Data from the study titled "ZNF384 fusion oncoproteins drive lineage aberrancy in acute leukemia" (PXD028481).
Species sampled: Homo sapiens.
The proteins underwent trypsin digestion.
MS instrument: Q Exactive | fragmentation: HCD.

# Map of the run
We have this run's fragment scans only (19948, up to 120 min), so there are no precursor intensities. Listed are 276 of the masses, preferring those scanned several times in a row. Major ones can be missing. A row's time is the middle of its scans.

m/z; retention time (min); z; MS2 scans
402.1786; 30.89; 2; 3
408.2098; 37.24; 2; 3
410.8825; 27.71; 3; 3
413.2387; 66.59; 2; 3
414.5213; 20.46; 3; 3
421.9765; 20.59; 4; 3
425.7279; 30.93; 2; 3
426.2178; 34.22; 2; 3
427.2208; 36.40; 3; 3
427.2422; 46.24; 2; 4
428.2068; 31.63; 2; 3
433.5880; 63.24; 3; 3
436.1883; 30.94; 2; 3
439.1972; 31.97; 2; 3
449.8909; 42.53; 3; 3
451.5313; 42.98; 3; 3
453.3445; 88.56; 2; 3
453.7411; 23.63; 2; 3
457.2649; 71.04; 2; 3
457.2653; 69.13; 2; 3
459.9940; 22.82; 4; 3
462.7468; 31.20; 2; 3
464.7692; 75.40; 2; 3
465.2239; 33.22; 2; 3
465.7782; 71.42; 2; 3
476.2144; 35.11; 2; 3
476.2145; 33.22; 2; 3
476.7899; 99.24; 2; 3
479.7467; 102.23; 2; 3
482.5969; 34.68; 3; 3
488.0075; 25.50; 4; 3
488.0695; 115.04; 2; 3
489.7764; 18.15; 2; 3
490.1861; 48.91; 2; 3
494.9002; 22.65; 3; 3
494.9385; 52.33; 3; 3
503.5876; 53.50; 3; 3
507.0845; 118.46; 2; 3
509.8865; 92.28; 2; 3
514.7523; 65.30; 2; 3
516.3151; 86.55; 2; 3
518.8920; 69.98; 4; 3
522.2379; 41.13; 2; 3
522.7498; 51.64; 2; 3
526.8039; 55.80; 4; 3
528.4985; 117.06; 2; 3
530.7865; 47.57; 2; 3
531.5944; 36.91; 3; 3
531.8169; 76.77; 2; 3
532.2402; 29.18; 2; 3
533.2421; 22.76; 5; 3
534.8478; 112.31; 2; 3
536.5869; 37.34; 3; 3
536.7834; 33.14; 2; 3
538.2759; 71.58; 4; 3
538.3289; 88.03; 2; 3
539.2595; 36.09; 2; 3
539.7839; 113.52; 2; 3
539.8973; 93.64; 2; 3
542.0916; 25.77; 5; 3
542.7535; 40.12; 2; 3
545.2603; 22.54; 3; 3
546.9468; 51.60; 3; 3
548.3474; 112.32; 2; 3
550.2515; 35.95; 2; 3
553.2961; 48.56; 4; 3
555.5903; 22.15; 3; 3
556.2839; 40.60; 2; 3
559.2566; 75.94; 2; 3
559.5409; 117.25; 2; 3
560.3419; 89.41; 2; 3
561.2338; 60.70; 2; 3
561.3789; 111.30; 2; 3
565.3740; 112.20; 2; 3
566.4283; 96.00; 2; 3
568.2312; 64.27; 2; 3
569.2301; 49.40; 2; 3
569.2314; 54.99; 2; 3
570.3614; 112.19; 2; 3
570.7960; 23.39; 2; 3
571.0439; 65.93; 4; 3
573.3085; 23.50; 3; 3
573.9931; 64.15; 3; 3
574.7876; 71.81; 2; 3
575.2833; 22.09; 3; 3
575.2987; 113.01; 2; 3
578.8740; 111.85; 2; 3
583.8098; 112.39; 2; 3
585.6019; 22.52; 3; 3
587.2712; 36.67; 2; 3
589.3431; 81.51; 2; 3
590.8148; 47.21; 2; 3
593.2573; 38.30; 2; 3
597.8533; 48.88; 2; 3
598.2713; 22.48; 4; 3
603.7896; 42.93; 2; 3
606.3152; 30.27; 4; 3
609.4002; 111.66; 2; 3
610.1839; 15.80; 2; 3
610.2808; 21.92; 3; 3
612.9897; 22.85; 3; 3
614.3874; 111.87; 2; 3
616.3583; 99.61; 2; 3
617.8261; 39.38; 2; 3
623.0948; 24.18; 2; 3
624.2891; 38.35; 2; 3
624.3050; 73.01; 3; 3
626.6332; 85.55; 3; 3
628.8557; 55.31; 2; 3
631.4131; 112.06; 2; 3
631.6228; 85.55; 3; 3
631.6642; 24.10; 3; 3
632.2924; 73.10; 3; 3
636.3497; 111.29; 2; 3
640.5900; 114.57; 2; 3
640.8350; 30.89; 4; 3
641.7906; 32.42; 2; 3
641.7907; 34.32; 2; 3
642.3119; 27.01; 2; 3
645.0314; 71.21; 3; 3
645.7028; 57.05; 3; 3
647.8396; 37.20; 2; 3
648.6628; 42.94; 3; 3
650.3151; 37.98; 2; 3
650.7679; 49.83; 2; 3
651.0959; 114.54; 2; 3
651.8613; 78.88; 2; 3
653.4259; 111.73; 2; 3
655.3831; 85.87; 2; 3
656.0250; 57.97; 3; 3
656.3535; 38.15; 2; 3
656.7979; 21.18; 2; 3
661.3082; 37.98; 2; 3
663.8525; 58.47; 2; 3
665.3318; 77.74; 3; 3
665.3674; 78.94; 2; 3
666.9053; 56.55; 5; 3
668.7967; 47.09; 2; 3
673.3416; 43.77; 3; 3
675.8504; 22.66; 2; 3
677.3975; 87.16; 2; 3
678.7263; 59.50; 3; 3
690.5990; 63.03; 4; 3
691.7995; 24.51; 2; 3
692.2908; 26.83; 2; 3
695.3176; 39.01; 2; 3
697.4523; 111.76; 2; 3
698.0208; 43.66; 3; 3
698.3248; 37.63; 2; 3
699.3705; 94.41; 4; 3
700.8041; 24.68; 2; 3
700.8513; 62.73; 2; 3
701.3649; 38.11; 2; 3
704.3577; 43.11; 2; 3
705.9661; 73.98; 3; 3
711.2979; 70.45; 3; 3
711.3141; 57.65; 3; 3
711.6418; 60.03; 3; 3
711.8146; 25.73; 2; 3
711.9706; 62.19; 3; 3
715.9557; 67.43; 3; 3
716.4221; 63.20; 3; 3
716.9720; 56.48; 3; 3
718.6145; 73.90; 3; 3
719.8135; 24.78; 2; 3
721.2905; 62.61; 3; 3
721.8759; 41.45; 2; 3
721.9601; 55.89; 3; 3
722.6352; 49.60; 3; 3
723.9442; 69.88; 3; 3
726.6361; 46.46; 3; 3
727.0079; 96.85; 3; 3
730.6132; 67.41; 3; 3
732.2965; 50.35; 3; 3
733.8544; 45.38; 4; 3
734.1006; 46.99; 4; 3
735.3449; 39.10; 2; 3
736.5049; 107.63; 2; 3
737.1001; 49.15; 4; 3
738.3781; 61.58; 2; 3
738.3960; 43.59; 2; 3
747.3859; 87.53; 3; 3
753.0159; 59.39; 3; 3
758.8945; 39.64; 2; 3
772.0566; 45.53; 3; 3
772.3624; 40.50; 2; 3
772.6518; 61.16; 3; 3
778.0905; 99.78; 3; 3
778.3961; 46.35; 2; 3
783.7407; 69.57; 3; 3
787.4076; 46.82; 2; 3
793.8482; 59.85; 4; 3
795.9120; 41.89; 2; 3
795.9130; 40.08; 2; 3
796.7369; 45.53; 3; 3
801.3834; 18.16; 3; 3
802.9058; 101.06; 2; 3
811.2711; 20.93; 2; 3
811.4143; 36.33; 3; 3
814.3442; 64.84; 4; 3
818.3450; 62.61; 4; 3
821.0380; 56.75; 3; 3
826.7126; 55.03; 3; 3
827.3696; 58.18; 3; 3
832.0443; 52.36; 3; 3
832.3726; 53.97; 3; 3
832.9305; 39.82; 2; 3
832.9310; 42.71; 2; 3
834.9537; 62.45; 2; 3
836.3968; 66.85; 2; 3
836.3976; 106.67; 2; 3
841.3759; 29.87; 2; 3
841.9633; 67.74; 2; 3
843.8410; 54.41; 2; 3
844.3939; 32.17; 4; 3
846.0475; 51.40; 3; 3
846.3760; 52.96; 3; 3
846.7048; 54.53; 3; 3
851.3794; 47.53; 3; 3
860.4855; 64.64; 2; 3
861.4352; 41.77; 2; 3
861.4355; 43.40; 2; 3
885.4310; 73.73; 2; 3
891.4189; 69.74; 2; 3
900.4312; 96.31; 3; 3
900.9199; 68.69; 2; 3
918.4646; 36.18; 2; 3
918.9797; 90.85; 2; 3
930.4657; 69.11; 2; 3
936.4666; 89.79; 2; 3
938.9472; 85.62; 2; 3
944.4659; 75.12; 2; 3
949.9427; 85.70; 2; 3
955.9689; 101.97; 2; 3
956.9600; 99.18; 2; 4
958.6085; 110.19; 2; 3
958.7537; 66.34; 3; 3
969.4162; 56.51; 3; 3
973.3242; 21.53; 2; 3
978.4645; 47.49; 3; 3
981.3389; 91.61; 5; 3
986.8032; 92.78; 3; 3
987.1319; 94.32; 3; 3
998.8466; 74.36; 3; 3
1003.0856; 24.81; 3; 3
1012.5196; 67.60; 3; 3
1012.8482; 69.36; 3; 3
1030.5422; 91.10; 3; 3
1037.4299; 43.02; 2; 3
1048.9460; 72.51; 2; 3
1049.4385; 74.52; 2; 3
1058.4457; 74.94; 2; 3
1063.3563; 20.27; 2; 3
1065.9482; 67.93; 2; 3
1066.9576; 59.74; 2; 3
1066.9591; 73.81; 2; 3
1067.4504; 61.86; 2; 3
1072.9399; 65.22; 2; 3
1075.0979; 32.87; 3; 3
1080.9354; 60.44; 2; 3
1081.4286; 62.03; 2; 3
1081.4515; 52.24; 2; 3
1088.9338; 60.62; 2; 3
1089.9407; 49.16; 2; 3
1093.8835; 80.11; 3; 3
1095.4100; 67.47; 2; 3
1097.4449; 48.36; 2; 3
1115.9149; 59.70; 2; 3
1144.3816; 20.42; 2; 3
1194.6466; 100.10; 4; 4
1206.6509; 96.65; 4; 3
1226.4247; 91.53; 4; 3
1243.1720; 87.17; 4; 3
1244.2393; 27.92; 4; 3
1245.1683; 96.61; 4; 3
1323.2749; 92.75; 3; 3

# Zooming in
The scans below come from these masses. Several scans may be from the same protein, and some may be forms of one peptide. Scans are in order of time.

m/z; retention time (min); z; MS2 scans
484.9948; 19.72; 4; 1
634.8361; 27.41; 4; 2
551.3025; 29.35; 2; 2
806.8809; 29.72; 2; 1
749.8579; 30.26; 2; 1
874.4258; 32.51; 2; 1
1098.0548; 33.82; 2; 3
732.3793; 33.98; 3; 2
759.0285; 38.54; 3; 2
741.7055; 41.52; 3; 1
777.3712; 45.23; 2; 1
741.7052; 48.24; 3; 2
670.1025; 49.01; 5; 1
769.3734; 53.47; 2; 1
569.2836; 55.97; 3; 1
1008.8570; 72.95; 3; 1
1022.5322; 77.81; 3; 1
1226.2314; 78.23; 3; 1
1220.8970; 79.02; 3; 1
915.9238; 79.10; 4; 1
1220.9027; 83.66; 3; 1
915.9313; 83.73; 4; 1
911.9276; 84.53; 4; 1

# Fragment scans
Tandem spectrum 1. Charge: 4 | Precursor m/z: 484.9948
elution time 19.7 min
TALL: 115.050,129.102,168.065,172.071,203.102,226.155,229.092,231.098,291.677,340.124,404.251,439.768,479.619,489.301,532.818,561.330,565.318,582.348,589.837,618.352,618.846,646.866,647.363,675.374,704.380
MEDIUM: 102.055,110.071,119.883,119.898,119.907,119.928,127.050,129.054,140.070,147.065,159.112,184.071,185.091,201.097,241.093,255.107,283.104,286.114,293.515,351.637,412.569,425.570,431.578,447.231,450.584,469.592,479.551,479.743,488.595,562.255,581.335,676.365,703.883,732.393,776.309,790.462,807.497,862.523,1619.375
Peaks accounted for:
  102.055 Imm-E
  115.050 internal GG
  172.071 internal GGG
  203.102 a2
  226.155 internal PK
  229.092 internal GGGG
  231.098 b2
  291.677 y5++
  293.515 y8+++
  404.251 y7++
  412.569 y13+++
  431.578 y14+++
  439.768 y8++
  450.584 y15+++
  469.592 y16+++
  488.595 y17+++
  489.301 y9++
  532.818 y10++
  561.330 y11++
  565.318 y5-NH3
  582.348 y5
  589.837 y12++
  618.352 y13++
  646.866 y14++
  647.363 y14++ M+1
  675.374 y15++
  703.883 y16++
  704.380 y16++ M+1
  732.393 y17++
  790.462 y7-NH3
  807.497 y7
Candidate peptides:
1) TEEGGGGGGGGGSVAPKPPRGR, 99%

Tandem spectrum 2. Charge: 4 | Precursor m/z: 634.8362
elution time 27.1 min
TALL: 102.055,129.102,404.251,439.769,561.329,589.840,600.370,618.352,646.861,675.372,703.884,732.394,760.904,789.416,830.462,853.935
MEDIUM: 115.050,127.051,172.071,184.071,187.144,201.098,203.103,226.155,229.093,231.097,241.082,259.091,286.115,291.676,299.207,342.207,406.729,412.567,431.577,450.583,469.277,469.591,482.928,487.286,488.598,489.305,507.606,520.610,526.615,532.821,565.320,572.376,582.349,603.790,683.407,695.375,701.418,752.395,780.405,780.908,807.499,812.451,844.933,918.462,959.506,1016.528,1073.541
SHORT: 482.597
Compared with scan 1, this peptide measures about 599.37 Da heavier. Shared peaks include that scan's y14++, y14+++, y15++, y15+++, y16++, y16+++, y17++ and y17+++. Shifted by that mass: that scan's b2 to 830.462 (b8 here).
Peaks accounted for:
  102.055 Imm-E
  115.050 internal GG
  172.071 internal GGG
  203.103 internal TE-CO
  226.155 internal PK
  229.093 internal GGGG
  231.097 internal TE
  241.082 internal EE-H2O
  259.091 internal EE
  291.676 y5++
  299.207 b3
  342.207 b7-H2O++
  404.251 y7++
  406.729 b8-H2O++
  412.567 y13+++
  431.577 y14+++
  439.769 y8++
  450.583 y15+++
  469.277 b5-H2O
  469.591 y16+++
  487.286 b5
  488.598 y17+++
  489.305 y9++
  507.606 y18+++
  526.615 y19+++
  532.821 y10++
  561.329 y11++
  565.320 y5-NH3
  572.376 a6
  582.349 y5
  589.840 y12++
  600.370 b6
  618.352 y13++
  646.861 y14++
  675.372 y15++
  683.407 b7-H2O
  695.375 y16-NH3++
  701.418 b7
  703.884 y16++
  732.394 y17++
  752.395 y18-NH3++
  760.904 y18++
  780.405 y19-H2O++
  780.908 y19-NH3++
  789.416 y19++
  807.499 y7
  812.451 b8-H2O
  830.462 b8
  844.933 y20-H2O++
  853.935 y20++
  918.462 y21++
  959.506 b9
  1016.528 b10
  1073.541 b11
Candidate peptides:
1) KVASTLTEEGGGGGGGGGSVAPKPPRGR, 99%

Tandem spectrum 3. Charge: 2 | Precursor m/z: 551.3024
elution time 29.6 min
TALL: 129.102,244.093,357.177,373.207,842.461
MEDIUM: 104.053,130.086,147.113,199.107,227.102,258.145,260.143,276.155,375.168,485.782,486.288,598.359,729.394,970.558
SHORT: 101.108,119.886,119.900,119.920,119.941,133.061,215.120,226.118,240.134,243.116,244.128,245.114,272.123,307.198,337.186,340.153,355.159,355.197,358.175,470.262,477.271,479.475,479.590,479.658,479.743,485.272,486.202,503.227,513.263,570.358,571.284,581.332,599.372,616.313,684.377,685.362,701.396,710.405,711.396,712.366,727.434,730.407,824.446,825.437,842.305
Peaks accounted for:
  101.108 Imm-K
  104.053 Imm-M
  129.102 y1-H2O
  130.086 y1-NH3
  147.113 y1
  199.107 internal PE-CO
  227.102 internal PE
  243.116 b2-NH3
  244.093 internal DQ
  244.128 internal KD
  258.145 y2-H2O
  260.143 b2
  276.155 y2
  355.197 y3-H2O
  357.177 internal DQL
  373.207 y3
  375.168 b3
  470.262 internal DQLL
  477.271 y8-NH3++
  485.272 internal KDQL
  485.782 y8++
  486.202 b4-NH3
  486.288 y4
  503.227 b4
  599.372 y5
  616.313 b5
  701.396 a6
  710.405 y6-NH3
  712.366 b6-NH3
  727.434 y6
  729.394 b6
  824.446 y7-H2O
  825.437 y7-NH3
  842.461 y7
  970.558 y8
Candidate peptides:
1) MKDQLLPEK, 99%

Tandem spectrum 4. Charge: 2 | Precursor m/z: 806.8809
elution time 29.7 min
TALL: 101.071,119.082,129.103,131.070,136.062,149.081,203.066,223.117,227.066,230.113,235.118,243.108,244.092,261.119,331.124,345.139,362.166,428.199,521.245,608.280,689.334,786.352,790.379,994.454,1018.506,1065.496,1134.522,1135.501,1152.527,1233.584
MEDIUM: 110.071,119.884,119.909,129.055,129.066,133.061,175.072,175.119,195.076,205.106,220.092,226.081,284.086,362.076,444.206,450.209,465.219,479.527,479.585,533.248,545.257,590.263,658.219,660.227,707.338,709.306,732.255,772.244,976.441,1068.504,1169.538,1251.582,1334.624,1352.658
Peaks accounted for:
  101.071 Imm-Q
  110.071 Imm-H
  133.061 y1
  175.072 a2
  203.066 b2
  243.108 y2-H2O
  244.092 y2-NH3
  261.119 y2
  331.124 b3
  345.139 y3-NH3
  362.166 y3
  444.206 b4
  450.209 internal PHSQ
  521.245 internal PHSQA
  533.248 b10++
  545.257 b5
  608.280 internal PHSQAS
  976.441 b9-H2O
  994.454 b9
  1065.496 b10
  1068.504 y10
  1134.522 b11-H2O
  1135.501 b11-NH3
  1152.527 b11
  1169.538 y11
  1233.584 b12-H2O
  1251.582 b12
  1334.624 b13-H2O
  1352.658 b13
Candidate peptides:
1) SDQLTPHSQASVTQN, 99%

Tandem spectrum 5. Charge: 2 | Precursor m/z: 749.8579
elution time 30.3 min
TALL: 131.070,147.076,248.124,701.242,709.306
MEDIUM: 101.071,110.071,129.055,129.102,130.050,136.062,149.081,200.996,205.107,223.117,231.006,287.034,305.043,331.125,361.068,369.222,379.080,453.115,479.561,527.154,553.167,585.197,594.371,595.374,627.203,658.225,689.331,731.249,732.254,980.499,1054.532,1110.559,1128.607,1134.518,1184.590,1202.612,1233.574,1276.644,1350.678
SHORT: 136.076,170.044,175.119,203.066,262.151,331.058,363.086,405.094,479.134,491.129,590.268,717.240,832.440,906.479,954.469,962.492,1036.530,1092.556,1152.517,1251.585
Compared with scan 4, this peptide measures about 114.05 Da lighter. Shared peaks include that scan's b2, b3, b11 and b12. Shifted by that mass: scan 4's y2 to 147.076 (y1 here), y3 to 248.124 (y2 here), y10 to 954.469 (y9 here).
Peaks accounted for:
  101.071 Imm-Q
  110.071 Imm-H
  130.050 y1-NH3
  147.076 y1
  203.066 b2
  248.124 y2
  331.125 b3
  954.469 y9
  1134.518 b11-H2O
  1152.517 b11
  1233.574 b12-H2O
  1251.585 b12
Candidate peptides:
1) SDQLTPHSQASVTQ, 70%

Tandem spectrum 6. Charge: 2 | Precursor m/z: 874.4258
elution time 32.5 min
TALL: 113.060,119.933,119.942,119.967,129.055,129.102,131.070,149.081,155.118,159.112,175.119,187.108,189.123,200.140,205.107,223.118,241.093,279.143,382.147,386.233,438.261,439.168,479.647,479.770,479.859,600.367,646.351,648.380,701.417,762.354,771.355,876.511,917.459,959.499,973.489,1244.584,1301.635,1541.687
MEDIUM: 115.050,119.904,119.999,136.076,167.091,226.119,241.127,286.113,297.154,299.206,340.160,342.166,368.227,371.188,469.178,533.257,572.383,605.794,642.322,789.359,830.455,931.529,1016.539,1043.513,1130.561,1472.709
Compared with scan 2, this peptide measures about 788.48 Da lighter. Shared peaks include scan 2's b3, b6, b7, b8, b9 and b10.
Peaks accounted for:
  189.123 y2
  299.206 b3
  368.227 b4-H2O
  386.233 b4
  600.367 b6
  642.322 b15-H2O++
  701.417 b7
  771.355 b19-H2O++
  789.359 y12
  830.455 b8
  959.499 b9
  1016.539 b10
  1130.561 b12
  1301.635 b15
  1472.709 b18
Candidate peptides:
1) KVASTLTEEGGGGGGGGGSVA, 99%

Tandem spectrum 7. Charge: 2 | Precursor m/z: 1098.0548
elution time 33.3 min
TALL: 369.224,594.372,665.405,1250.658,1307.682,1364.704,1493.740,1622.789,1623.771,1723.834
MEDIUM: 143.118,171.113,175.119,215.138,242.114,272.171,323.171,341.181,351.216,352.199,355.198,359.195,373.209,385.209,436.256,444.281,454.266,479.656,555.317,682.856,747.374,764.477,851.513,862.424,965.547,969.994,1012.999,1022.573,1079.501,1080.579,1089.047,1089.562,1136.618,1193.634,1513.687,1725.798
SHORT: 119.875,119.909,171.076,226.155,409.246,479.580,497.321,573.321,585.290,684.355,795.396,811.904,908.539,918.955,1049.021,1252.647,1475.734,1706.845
Peaks accounted for:
  143.118 a2
  171.113 b2
  175.119 y1
  215.138 internal TL
  226.155 internal PK
  272.171 y2
  341.181 b4-H2O
  351.216 y3-H2O
  352.199 y3-NH3
  355.198 internal SVAP
  359.195 b4
  369.224 y3
  373.209 internal ASTL
  454.266 b5-H2O
  497.321 y4
  555.317 b6-H2O
  573.321 b6
  594.372 y5
  665.405 y6
  682.856 y17++
  684.355 b7-H2O
  747.374 y18++
  764.477 y7
  811.904 y19++
  851.513 y8
  862.424 y20++
  908.539 y9
  918.955 y21++
  965.547 y10
  1012.999 y23++
  1022.573 y11
  1089.047 parent-H2O++
  1136.618 y13
  1193.634 y14
  1250.658 y15
  1307.682 y16
  1364.704 y17
  1475.734 y18-H2O
  1493.740 y18
  1622.789 y19
  1723.834 y20
Candidate peptides:
1) VASTLTEEGGGGGGGGGSVAPKPPR, 99%

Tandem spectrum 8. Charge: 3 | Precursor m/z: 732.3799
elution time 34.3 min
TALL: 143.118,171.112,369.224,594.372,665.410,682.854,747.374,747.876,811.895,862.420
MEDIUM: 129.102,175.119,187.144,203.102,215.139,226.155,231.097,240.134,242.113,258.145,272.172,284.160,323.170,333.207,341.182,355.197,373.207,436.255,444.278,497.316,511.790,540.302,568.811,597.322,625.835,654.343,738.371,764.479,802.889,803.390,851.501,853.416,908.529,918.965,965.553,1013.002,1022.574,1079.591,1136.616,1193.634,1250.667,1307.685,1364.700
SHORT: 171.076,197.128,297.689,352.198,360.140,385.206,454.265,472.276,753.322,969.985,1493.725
Same neutral mass as scan 7, in a different charge state. Recurring here: that scan's y16, y17, y17++, y18++, y19++, y20++, y21++ and y23++.
Peaks accounted for:
  143.118 a2
  171.112 b2
  175.119 y1
  187.144 internal TL-CO
  197.128 internal TL-H2O
  203.102 internal TE-CO
  215.139 internal TL
  226.155 internal PK
  231.097 internal TE
  240.134 b3-H2O
  258.145 b3
  272.172 y2
  297.689 y5++
  333.207 y6++
  341.182 b4-H2O
  352.198 y3-NH3
  355.197 internal SVAP
  360.140 internal TEE
  369.224 y3
  373.207 internal ASTL
  444.278 a5
  454.265 b5-H2O
  472.276 b5
  497.316 y4
  511.790 y11++
  540.302 y12++
  568.811 y13++
  594.372 y5
  597.322 y14++
  625.835 y15++
  654.343 y16++
  665.410 y6
  682.854 y17++
  738.371 y18-H2O++
  747.374 y18++
  747.876 y18++ M+1
  764.479 y7
  802.889 y19-H2O++
  803.390 y19-NH3++
  811.895 y19++
  851.501 y8
  853.416 y20-H2O++
  862.420 y20++
  908.529 y9
  918.965 y21++
  965.553 y10
  1013.002 y23++
  1022.574 y11
  1079.591 y12
  1136.616 y13
  1193.634 y14
  1250.667 y15
  1307.685 y16
  1364.700 y17
Candidate peptides:
1) VASTLTEEGGGGGGGGGSVAPKPPR, 90%

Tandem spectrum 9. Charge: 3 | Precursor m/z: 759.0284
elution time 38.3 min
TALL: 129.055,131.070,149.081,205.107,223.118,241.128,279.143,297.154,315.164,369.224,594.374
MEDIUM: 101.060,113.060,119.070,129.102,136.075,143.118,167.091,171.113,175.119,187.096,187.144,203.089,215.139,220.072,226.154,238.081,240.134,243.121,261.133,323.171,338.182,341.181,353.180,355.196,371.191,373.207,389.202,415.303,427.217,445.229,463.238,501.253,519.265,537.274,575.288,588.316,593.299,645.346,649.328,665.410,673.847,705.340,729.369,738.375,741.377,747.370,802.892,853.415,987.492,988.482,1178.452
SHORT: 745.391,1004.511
Relative to scan 8, this peptide measures about 79.95 Da heavier. Shared peaks include that scan's b2, y1, y3, y5 and y6.
Peaks accounted for:
  143.118 a2
  171.113 b2
  175.119 y1
  240.134 b3-H2O
  341.181 b4-H2O
  369.224 y3
  373.207 internal ASTL
  445.229 internal TLTE
  588.316 y14-H3PO4++
  594.374 y5
  665.410 y6
  673.847 y17-H3PO4++
  738.375 y18-H3PO4++
  802.892 y19-H3PO4++
  853.415 y20-H3PO4++
Candidate peptides:
1) VASTLTEEGGGGGGGGGS[+79.9663]VAPKPPR, 90%

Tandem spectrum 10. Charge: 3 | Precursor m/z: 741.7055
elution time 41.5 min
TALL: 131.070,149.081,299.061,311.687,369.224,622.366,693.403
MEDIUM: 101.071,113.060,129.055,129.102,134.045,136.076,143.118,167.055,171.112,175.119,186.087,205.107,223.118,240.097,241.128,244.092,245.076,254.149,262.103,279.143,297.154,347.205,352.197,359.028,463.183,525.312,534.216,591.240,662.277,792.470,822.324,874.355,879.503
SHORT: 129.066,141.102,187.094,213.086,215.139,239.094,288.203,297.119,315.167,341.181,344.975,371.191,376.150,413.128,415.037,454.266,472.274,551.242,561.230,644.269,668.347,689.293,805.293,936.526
Peaks accounted for:
  143.118 a2
  171.112 b2
  175.119 y1
  215.139 internal TL
  244.092 internal EGG
  254.149 internal PK[+27.9949]
  311.687 y5++
  315.167 internal GSVA
  341.181 b4-H2O
  347.205 y6++
  352.197 y3-NH3
  369.224 y3
  454.266 b5-H2O
  472.274 b5
  525.312 y4
  622.366 y5
  668.347 y16++
  693.403 y6
  792.470 y7
  879.503 y8
  936.526 y9
Candidate peptides:
1) VASTLTEEGGGGGGGGGSVAPK[+27.9949]PPR, 40%

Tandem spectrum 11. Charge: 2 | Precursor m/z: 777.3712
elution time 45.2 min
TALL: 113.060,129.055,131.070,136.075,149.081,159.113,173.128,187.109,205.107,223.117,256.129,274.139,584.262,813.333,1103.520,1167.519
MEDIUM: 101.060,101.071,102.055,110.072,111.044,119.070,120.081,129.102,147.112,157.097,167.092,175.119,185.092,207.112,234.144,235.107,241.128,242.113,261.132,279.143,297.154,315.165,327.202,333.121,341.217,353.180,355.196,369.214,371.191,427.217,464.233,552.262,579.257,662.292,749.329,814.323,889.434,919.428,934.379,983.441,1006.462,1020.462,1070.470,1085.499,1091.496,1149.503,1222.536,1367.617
Peaks accounted for:
  102.055 Imm-E
  129.102 y1-H2O
  147.112 y1
  159.113 a2
  187.109 b2
  234.144 y2
  242.113 internal PSG
  256.129 b3-H2O
  274.139 b3
  355.196 internal LPSG
  369.214 b4-H2O
  464.233 y4
  552.262 y11-CH4SO++
  579.257 y5
  584.262 y11++
  749.329 y7-CH4SO
  813.333 y7
  983.441 y9
  1006.462 y10-CH4SO
  1070.470 y10
  1103.520 y11-CH4SO
  1149.503 y11-H2O
  1167.519 y11
  1367.617 y13
Candidate peptides:
1) SVSLPSGISM[+15.9949]DTESK, 99%

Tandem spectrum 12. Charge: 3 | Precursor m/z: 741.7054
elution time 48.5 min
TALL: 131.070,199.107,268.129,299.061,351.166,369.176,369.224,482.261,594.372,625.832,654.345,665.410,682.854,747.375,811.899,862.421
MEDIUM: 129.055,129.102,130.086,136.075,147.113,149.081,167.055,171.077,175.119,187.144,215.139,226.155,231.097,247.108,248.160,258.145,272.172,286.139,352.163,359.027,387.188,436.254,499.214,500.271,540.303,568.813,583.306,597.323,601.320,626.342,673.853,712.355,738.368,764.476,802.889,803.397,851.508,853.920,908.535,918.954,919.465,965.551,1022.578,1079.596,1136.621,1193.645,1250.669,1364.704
Against scan 8, the neutral mass is about 27.98 Da heavier. Shared peaks include scan 8's y15++, y16++, y17, y17++, y18++, y19++, y20++ and y21++.
Peaks accounted for:
  175.119 y1
  187.144 internal TL-CO
  199.107 b2
  215.139 internal TL
  226.155 internal PK
  231.097 internal TE
  258.145 a3
  268.129 b3-H2O
  272.172 y2
  286.139 b3
  369.176 b4-H2O
  369.224 y3
  387.188 b4
  482.261 b5-H2O
  500.271 b5
  540.303 y12++
  568.813 y13++
  583.306 b6-H2O
  594.372 y5
  597.323 y14++
  601.320 b6
  625.832 y15++
  654.345 y16++
  665.410 y6
  673.853 y17-H2O++
  682.854 y17++
  712.355 b7-H2O
  738.368 y18-H2O++
  747.375 y18++
  764.476 y7
  802.889 y19-H2O++
  803.397 y19-H2O++ M+1
  811.899 y19++
  851.508 y8
  862.421 y20++
  908.535 y9
  918.954 y21++
  965.551 y10
  1022.578 y11
  1079.596 y12
  1136.621 y13
  1193.645 y14
  1250.669 y15
  1364.704 y17
Candidate peptides:
1) [+27.9949]-VASTLTEEGGGGGGGGGSVAPKPPR, 90%

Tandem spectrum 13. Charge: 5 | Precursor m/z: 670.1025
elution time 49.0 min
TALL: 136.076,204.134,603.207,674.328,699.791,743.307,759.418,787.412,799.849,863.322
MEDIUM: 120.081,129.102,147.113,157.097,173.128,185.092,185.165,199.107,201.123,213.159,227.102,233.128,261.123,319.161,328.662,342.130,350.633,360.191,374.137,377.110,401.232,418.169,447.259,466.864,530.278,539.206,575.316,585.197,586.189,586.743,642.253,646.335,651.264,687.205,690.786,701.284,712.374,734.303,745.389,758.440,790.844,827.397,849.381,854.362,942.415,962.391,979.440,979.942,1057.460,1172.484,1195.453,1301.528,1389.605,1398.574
Peaks accounted for:
  129.102 y1-H2O
  136.076 Imm-Y
  147.113 y1
  157.097 internal SP-CO
  173.128 internal LS-CO
  185.092 internal SP
  185.165 internal VL-CO
  199.107 internal PE-CO
  201.123 internal LS
  204.134 y2
  213.159 internal VL
  227.102 internal PE
  233.128 internal PY-CO
  261.123 internal PY
  319.161 y3
  328.662 b6-H2O++
  342.130 internal PED
  360.191 internal PYV
  374.137 internal PEM[+15.9949]
  377.110 internal M[+15.9949]ND
  401.232 b3
  447.259 y4
  466.864 y12+++
  530.278 b4
  575.316 y5
  586.743 y10++
  603.207 internal PEM[+15.9949]ND
  642.253 y11-H2O++
  646.335 a6
  651.264 y11++
  674.328 b6
  687.205 internal PEDDDD
  690.786 y12-H2O++
  699.791 y12++
  712.374 y6
  734.303 y13-H2O++
  743.307 y13++
  759.418 a7
  787.412 b7
  790.844 y14-H2O++
  799.849 y14++
  827.397 y7
  849.381 y15++
  979.440 y17++
  979.942 y17++ M+1
  1057.460 y9
  1172.484 y10
  1301.528 y11
  1389.605 b12
  1398.574 y12
Candidate peptides:
1) RMLESGLPEM[+15.9949]NDPYVLSPEDDDDHQKDGK, 99%

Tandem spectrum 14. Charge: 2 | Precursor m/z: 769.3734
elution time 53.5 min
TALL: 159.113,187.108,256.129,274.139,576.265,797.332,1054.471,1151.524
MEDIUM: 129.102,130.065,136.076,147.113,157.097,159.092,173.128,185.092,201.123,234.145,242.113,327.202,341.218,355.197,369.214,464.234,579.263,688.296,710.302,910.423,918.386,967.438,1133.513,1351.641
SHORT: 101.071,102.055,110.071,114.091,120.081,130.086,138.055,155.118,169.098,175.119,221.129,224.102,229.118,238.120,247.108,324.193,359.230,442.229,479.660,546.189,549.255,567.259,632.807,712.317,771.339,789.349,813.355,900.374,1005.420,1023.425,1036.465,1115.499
Against scan 11, this peptide measures about 16.00 Da lighter. The peaks in common include that scan's b2, b3, y1, y2, y4 and y5. Shifted by that mass, divided by the ion's charge: that scan's y7 to 797.332, y9 to 967.438, y10 to 1054.471, y11 to 1151.524, y11++ to 576.265.
Peaks accounted for:
  102.055 Imm-E
  129.102 y1-H2O
  130.086 y1-NH3
  147.113 y1
  157.097 internal PS-CO
  159.113 a2
  169.098 b2-H2O
  173.128 internal SL-CO
  185.092 internal PS
  187.108 b2
  201.123 internal SL
  224.102 internal PSG-H2O
  234.145 y2
  242.113 internal PSG
  256.129 b3-H2O
  274.139 b3
  355.197 internal LPSG
  369.214 b4-H2O
  442.229 internal PSGIS
  464.234 y4
  567.259 y11-H2O++
  576.265 y11++
  579.263 y5
  632.807 y12++
  710.302 y6
  797.332 y7
  910.423 y8
  967.438 y9
  1036.465 y10-H2O
  1054.471 y10
  1133.513 y11-H2O
  1151.524 y11
  1351.641 y13
Candidate peptides:
1) SVSLPSGISMDTESK, 99%

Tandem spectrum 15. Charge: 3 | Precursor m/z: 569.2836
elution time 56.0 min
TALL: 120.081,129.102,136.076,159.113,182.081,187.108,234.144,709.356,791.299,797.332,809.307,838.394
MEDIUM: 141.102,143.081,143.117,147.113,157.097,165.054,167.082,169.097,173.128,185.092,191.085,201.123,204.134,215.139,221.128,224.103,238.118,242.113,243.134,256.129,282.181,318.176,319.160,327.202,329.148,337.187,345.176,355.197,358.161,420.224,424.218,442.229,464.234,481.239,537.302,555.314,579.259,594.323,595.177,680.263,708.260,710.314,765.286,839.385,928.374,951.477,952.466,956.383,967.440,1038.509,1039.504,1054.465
Against scan 14, the neutral mass is about 168.10 Da heavier. Recurring here: scan 14's y1, y2, y4, y5, y7, y9 and y10. Moved by the same mass: that scan's b2 to 355.197 (b4 here), b3 to 442.229 (b5 here).
Peaks accounted for:
  129.102 y1-H2O
  141.102 a2
  147.113 y1
  169.097 b2
  224.103 internal PSG-H2O
  234.144 y2
  238.118 b3-H2O
  242.113 internal PSG
  256.129 b3
  327.202 a4
  337.187 b4-H2O
  345.176 y3-H2O
  355.197 b4
  424.218 b5-H2O
  442.229 b5
  464.234 y4
  537.302 b6-H2O
  555.314 b6
  579.259 y5
  797.332 y7
  967.440 y9
  1054.465 y10
Candidate peptides:
1) PASVSLPSGISMDTESK, 99%

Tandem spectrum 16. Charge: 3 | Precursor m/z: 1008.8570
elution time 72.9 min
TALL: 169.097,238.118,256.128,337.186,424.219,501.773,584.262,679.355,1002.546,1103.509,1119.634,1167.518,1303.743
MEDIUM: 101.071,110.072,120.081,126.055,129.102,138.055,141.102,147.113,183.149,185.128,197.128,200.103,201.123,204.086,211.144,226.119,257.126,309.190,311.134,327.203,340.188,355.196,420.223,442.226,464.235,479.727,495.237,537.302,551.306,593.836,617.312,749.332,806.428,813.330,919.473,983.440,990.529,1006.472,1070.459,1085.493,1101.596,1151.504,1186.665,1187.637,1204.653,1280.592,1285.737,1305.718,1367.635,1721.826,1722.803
Relative to scan 11, this peptide measures about 1470.82 Da heavier. The peaks in common include that scan's y1, y4, y7, y9, y10, y11, y11++ and y13.
Peaks accounted for:
  110.072 Imm-H
  129.102 y1-H2O
  147.113 y1
  185.128 b2
  238.118 internal PAS-H2O
  256.128 internal PAS
  355.196 internal VPAS
  442.226 internal PASVS
  464.235 y4
  495.237 internal PPHY
  584.262 y11++
  593.836 b11-H2O++
  679.355 b6
  749.332 y7-CH4SO
  813.330 y7
  983.440 y9
  990.529 b9
  1006.472 y10-CH4SO
  1070.459 y10
  1167.518 y11
  1186.665 b11-H2O
  1280.592 y12
  1285.737 b12-H2O
  1303.743 b12
  1367.635 y13
  1721.826 y17
Candidate peptides:
1) LAPPHYPTLLTVPASVSLPSGISM[+15.9949]DTESK, 90%

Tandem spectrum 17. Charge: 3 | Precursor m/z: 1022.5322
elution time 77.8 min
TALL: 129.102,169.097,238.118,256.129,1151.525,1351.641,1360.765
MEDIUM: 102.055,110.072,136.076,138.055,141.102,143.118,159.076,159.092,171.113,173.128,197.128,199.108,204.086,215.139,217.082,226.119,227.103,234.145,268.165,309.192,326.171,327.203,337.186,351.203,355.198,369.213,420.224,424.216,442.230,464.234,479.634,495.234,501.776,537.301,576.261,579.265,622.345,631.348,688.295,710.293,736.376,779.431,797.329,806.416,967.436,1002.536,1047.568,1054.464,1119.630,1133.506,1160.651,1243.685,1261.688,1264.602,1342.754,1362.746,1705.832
Compared with scan 15, this peptide measures about 1359.75 Da heavier. Shared peaks include scan 15's y2, y4, y5, y7, y9 and y10.
Peaks accounted for:
  102.055 Imm-E
  110.072 Imm-H
  129.102 y1-H2O
  136.076 Imm-Y
  141.102 internal AP-CO
  143.118 a2
  159.076 internal AS
  169.097 internal AP
  171.113 b2
  197.128 internal VP
  199.108 internal PT
  215.139 internal TL
  217.082 internal DT
  234.145 y2
  238.118 internal PAS-H2O
  256.129 internal PAS
  268.165 internal VPA
  355.198 internal VPAS
  369.213 internal TVPA
  442.230 internal PASVS
  464.234 y4
  495.234 internal PPHY
  576.261 y11++
  579.265 y5
  622.345 b12-H2O++
  631.348 b12++
  710.293 y6
  736.376 b7
  797.329 y7
  967.436 y9
  1047.568 b10
  1054.464 y10
  1133.506 y11-H2O
  1151.525 y11
  1160.651 b11
  1243.685 b12-H2O
  1261.688 b12
  1264.602 y12
  1342.754 b13-H2O
  1351.641 y13
  1360.765 b13
  1705.832 y17
Candidate peptides:
1) GLAPPHYPTLLTVPASVSLPSGISMDTESK, 99%

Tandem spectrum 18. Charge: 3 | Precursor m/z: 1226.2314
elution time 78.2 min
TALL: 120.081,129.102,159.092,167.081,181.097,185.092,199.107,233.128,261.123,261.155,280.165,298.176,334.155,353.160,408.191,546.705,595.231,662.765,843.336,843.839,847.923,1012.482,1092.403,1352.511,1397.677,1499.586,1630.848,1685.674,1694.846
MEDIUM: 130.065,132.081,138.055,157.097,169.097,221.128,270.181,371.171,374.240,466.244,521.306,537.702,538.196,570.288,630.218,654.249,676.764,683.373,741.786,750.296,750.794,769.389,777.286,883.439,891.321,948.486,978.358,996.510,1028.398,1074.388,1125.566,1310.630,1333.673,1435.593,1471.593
Peaks accounted for:
  120.081 Imm-F
  129.102 y1-H2O
  157.097 internal PS-CO
  159.092 Imm-W
  167.081 internal PS-H2O
  181.097 internal PT-H2O
  185.092 internal PS
  199.107 internal PT
  233.128 internal PY-CO
  261.123 internal PY
  261.155 y2
  280.165 internal PSI-H2O
  298.176 internal PSI
  334.155 internal FW
  353.160 internal WPS-H2O
  371.171 internal WPS
  374.240 y3
  408.191 internal PYF
  521.306 y4
  537.702 b9-H2O++
  538.196 b9-NH3++
  546.705 b9++
  570.288 internal PTVSGQ
  595.231 b10++
  630.218 b5
  676.764 b11++
  741.786 b12-NH3++
  750.296 b12++
  750.794 b12++ M+1
  769.389 y6
  777.286 b6
  843.336 b13++
  843.839 b13++ M+1
  847.923 y15++
  883.439 y7
  891.321 b7
  978.358 b8
  996.510 y18++
  1012.482 y8
  1028.398 b9-CH4SO
  1074.388 b9-H2O
  1092.403 b9
  1125.566 y9
  1310.630 y11
  1333.673 y12-CH4SO
  1352.511 b11
  1397.677 y12
  1435.593 b12-CH4SO
  1471.593 a12
  1499.586 b12
  1630.848 y15-CH4SO
  1685.674 b13
  1694.846 y15
Candidate peptides:
1) M[+15.9949]EESHFNSNPYFWPSIPTVSGQIENTM[+15.9949]FINK, 99%

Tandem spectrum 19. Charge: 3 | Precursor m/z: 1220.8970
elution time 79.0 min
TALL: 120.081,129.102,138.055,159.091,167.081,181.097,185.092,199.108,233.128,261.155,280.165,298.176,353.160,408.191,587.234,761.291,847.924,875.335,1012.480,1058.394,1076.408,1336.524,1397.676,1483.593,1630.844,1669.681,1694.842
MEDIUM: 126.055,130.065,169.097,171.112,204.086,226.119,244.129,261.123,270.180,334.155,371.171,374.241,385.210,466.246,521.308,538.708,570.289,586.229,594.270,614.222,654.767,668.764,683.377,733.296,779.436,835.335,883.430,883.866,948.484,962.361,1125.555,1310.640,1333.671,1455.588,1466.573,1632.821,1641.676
Compared with scan 18, the neutral mass is about 16.00 Da lighter. Recurring here: that scan's y4, y7, y8, y9, y11, y12, y15 and y15++. Shifted by that mass: that scan's b5 to 614.222, b6 to 761.291, b7 to 875.335, b8 to 962.361, b9 to 1076.408.
Peaks accounted for:
  120.081 Imm-F
  129.102 y1-H2O
  159.091 Imm-W
  167.081 internal PS-H2O
  171.112 internal PT-CO
  181.097 internal PT-H2O
  185.092 internal PS
  199.108 internal PT
  233.128 internal PY-CO
  244.129 y2-NH3
  261.123 internal PY
  261.155 y2
  280.165 internal PSI-H2O
  298.176 internal PSI
  334.155 internal FW
  353.160 internal WPS-H2O
  371.171 internal WPS
  374.241 y3
  385.210 internal PTVS
  408.191 internal PYF
  521.308 y4
  538.708 b9++
  570.289 internal PTVSGQ
  586.229 a5
  587.234 b10++
  594.270 internal PYFW
  614.222 b5
  668.764 b11++
  733.296 b12-H2O++
  761.291 b6
  835.335 b13++
  847.924 y15++
  875.335 b7
  883.430 y7
  883.866 b14++
  948.484 y8-CH4SO
  962.361 b8
  1012.480 y8
  1058.394 b9-H2O
  1076.408 b9
  1125.555 y9
  1310.640 y11
  1333.671 y12-CH4SO
  1336.524 b11
  1397.676 y12
  1466.573 b12-NH3
  1483.593 b12
  1630.844 y15-CH4SO
  1641.676 a13
  1669.681 b13
  1694.842 y15
Candidate peptides:
1) MEESHFNSNPYFWPSIPTVSGQIENTM[+15.9949]FINK, 99%

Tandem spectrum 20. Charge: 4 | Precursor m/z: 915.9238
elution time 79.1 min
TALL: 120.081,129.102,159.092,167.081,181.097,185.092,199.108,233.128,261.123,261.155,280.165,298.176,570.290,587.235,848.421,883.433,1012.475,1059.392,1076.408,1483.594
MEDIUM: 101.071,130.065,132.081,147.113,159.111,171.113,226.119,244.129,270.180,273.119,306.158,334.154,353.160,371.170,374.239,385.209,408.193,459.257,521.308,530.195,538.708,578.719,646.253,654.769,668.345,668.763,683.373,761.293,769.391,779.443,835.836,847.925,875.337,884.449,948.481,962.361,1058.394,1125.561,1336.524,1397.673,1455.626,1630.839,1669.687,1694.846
The same neutral mass as scan 19, at another charge and at about the same time. Shared peaks include scan 19's y3, y4, y7, y8, y9, y12, y15 and y15++.
Peaks accounted for:
  101.071 Imm-Q
  120.081 Imm-F
  129.102 y1-H2O
  147.113 y1
  159.092 Imm-W
  167.081 internal PS-H2O
  171.113 internal PT-CO
  181.097 internal PT-H2O
  185.092 internal PS
  199.108 internal PT
  233.128 internal PY-CO
  244.129 y2-NH3
  261.123 internal PY
  261.155 y2
  273.119 internal SGQ
  280.165 internal PSI-H2O
  298.176 internal PSI
  306.158 internal FW-CO
  334.154 internal FW
  353.160 internal WPS-H2O
  371.170 internal WPS
  374.239 y3
  385.209 internal PTVS
  408.193 internal PYF
  521.308 y4
  530.195 b9-NH3++
  538.708 b9++
  570.290 internal PTVSGQ
  578.719 b10-NH3++
  587.235 b10++
  668.345 y5
  668.763 b11++
  761.293 b6
  769.391 y6
  847.925 y15++
  848.421 y15++ M+1
  875.337 b7
  883.433 y7
  948.481 y8-CH4SO
  962.361 b8
  1012.475 y8
  1058.394 b9-H2O
  1059.392 b9-NH3
  1076.408 b9
  1125.561 y9
  1336.524 b11
  1397.673 y12
  1483.594 b12
  1630.839 y15-CH4SO
  1669.687 b13
  1694.846 y15
Candidate peptides:
1) MEESHFNSNPYFWPSIPTVSGQIENTM[+15.9949]FINK, 99%

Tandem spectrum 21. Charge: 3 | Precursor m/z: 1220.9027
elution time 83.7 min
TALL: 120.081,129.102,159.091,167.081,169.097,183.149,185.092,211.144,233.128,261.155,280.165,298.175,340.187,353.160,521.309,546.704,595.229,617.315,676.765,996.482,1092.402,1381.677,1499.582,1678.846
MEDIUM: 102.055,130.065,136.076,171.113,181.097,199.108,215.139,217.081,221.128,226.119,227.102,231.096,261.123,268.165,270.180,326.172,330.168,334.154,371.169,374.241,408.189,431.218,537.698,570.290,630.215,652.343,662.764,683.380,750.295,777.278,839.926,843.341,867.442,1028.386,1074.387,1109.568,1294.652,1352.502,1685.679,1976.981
Same precursor as scan 19, but 5 min later. A modification may sit on another residue here, which would move the fragments between the two sites. Recurring here: that scan's y2, y3 and y4.
Peaks accounted for:
  102.055 Imm-E
  120.081 Imm-F
  129.102 y1-H2O
  136.076 Imm-Y
  159.091 Imm-W
  167.081 internal PS-H2O
  171.113 internal PT-CO
  181.097 internal PT-H2O
  183.149 internal IP-CO
  185.092 internal PS
  199.108 internal PT
  211.144 internal IP
  217.081 internal ES
  233.128 internal PY-CO
  261.123 internal PY
  261.155 y2
  280.165 internal PSI-H2O
  298.175 internal PSI
  334.154 internal FW
  353.160 internal WPS-H2O
  371.169 internal WPS
  374.241 y3
  408.189 internal PYF
  521.309 y4
  537.698 b9-H2O++
  546.704 b9++
  570.290 internal PTVSGQ
  595.229 b10++
  630.215 b5
  652.343 y5
  676.765 b11++
  750.295 b12++
  777.278 b6
  839.926 y15++
  843.341 b13++
  867.442 y7
  996.482 y8
  1074.387 b9-H2O
  1092.402 b9
  1109.568 y9
  1294.652 y11
  1352.502 b11
  1381.677 y12
  1499.582 b12
  1678.846 y15
  1685.679 b13
Candidate peptides:
1) M[+15.9949]EESHFNSNPYFWPSIPTVSGQIENTMFINK, 99%

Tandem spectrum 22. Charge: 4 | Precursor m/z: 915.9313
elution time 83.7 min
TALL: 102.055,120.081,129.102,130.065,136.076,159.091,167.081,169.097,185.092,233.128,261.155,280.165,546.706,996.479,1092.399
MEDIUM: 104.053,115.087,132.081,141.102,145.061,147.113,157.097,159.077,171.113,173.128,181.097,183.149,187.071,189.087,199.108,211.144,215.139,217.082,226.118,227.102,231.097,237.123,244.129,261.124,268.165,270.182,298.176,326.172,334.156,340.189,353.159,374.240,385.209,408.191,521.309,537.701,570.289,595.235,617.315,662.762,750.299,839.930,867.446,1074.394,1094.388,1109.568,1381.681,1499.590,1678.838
Same neutral mass as scan 21, in a different charge state and at about the same time. The peaks in common include scan 21's y3, y4, y7, y8, y9, y12, y15 and y15++.
Peaks accounted for:
  102.055 Imm-E
  104.053 Imm-M
  120.081 Imm-F
  129.102 y1-H2O
  136.076 Imm-Y
  145.061 internal SG
  147.113 y1
  157.097 internal PS-CO
  159.091 Imm-W
  167.081 internal PS-H2O
  171.113 internal PT-CO
  181.097 internal PT-H2O
  183.149 internal IP-CO
  185.092 internal PS
  189.087 internal ES-CO
  199.108 internal PT
  211.144 internal IP
  217.082 internal ES
  233.128 internal PY-CO
  244.129 y2-NH3
  261.124 internal PY
  261.155 y2
  280.165 internal PSI-H2O
  298.176 internal PSI
  334.156 internal FW
  374.240 y3
  385.209 internal PTVS
  408.191 internal PYF
  521.309 y4
  537.701 b9-H2O++
  546.706 b9++
  570.289 internal PTVSGQ
  595.235 b10++
  750.299 b12++
  839.930 y15++
  867.446 y7
  996.479 y8
  1074.394 b9-H2O
  1092.399 b9
  1109.568 y9
  1381.681 y12
  1499.590 b12
  1678.838 y15
Candidate peptides:
1) M[+15.9949]EESHFNSNPYFWPSIPTVSGQIENTMFINK, 90%

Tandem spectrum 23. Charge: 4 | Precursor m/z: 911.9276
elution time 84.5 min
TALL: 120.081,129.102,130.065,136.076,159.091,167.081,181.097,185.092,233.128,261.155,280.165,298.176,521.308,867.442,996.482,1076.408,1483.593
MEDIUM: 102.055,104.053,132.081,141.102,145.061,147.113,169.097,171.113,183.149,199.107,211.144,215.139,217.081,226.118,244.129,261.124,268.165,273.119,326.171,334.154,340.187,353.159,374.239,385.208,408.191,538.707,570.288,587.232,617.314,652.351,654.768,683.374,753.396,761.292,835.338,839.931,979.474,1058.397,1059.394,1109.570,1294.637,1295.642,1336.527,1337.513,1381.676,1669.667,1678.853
Compared with scan 20, the neutral mass is about 15.98 Da lighter. The peaks in common include that scan's b10++, b11, b12, b13, y1, y2, y3 and y4. Moved by the same mass: that scan's y5 to 652.351, y6 to 753.396, y7 to 867.442, y8 to 996.482, y9 to 1109.570.
Peaks accounted for:
  102.055 Imm-E
  104.053 Imm-M
  120.081 Imm-F
  129.102 y1-H2O
  136.076 Imm-Y
  145.061 internal SG
  147.113 y1
  159.091 Imm-W
  167.081 internal PS-H2O
  171.113 internal PT-CO
  181.097 internal PT-H2O
  183.149 internal IP-CO
  185.092 internal PS
  199.107 internal PT
  211.144 internal IP
  217.081 internal ES
  233.128 internal PY-CO
  244.129 y2-NH3
  261.124 internal PY
  261.155 y2
  273.119 internal SGQ
  280.165 internal PSI-H2O
  298.176 internal PSI
  334.154 internal FW
  374.239 y3
  385.208 internal PTVS
  408.191 internal PYF
  521.308 y4
  538.707 b9++
  570.288 internal PTVSGQ
  587.232 b10++
  652.351 y5
  753.396 y6
  761.292 b6
  835.338 b13++
  839.931 y15++
  867.442 y7
  996.482 y8
  1058.397 b9-H2O
  1059.394 b9-NH3
  1076.408 b9
  1109.570 y9
  1294.637 y11
  1295.642 y11 M+1
  1336.527 b11
  1381.676 y12
  1483.593 b12
  1669.667 b13
  1678.853 y15
Candidate peptides:
1) MEESHFNSNPYFWPSIPTVSGQIENTMFINK, 99%

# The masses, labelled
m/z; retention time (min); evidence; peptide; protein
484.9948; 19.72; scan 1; TEEGGGGGGGGGSVAPKPPRGR; ZNF384
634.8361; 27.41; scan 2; KVASTLTEEGGGGGGGGGSVAPKPPRGR; ZNF384
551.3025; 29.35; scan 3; MKDQLLPEK; ZNF384
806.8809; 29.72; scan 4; SDQLTPHSQASVTQN; ZNF384
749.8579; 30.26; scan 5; SDQLTPHSQASVTQ (uncertain); ZNF384, if the peptide is right
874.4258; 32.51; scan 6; KVASTLTEEGGGGGGGGGSVA; ZNF384
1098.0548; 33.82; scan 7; VASTLTEEGGGGGGGGGSVAPKPPR; ZNF384
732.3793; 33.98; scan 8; VASTLTEEGGGGGGGGGSVAPKPPR; ZNF384
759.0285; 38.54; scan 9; VASTLTEEGGGGGGGGGS[+79.9663]VAPKPPR; ZNF384
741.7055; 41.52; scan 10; VASTLTEEGGGGGGGGGSVAPK[+27.9949]PPR (only a guess); ZNF384, if the peptide is right
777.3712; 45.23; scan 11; SVSLPSGISM[+15.9949]DTESK; ZNF384
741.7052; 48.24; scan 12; [+27.9949]-VASTLTEEGGGGGGGGGSVAPKPPR; ZNF384
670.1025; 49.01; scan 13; RMLESGLPEM[+15.9949]NDPYVLSPEDDDDHQKDGK; ZNF384
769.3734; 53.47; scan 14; SVSLPSGISMDTESK; ZNF384
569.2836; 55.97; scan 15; PASVSLPSGISMDTESK; ZNF384
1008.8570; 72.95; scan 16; LAPPHYPTLLTVPASVSLPSGISM[+15.9949]DTESK; ZNF384
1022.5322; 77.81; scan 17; GLAPPHYPTLLTVPASVSLPSGISMDTESK; ZNF384
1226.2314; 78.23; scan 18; M[+15.9949]EESHFNSNPYFWPSIPTVSGQIENTM[+15.9949]FINK; ZNF384
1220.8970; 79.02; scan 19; MEESHFNSNPYFWPSIPTVSGQIENTM[+15.9949]FINK; ZNF384
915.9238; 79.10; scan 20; MEESHFNSNPYFWPSIPTVSGQIENTM[+15.9949]FINK; ZNF384
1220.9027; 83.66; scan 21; M[+15.9949]EESHFNSNPYFWPSIPTVSGQIENTMFINK; ZNF384
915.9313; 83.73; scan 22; M[+15.9949]EESHFNSNPYFWPSIPTVSGQIENTMFINK; ZNF384
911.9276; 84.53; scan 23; MEESHFNSNPYFWPSIPTVSGQIENTMFINK; ZNF384

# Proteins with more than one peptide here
- Scans 1, 2, 3, 4, 6, 7, 8, 9, 11, 12, 13, 14, 15, 16, 17, 18, 19, 20, 21, 22 and 23: 12 peptides of Zinc finger protein 384 (ZNF384, Q8TF68). These scans cover residues 1-40, 43-87, 167-194 and 198-226 of its 577 residues. Scans 5 and 10 may belong here too.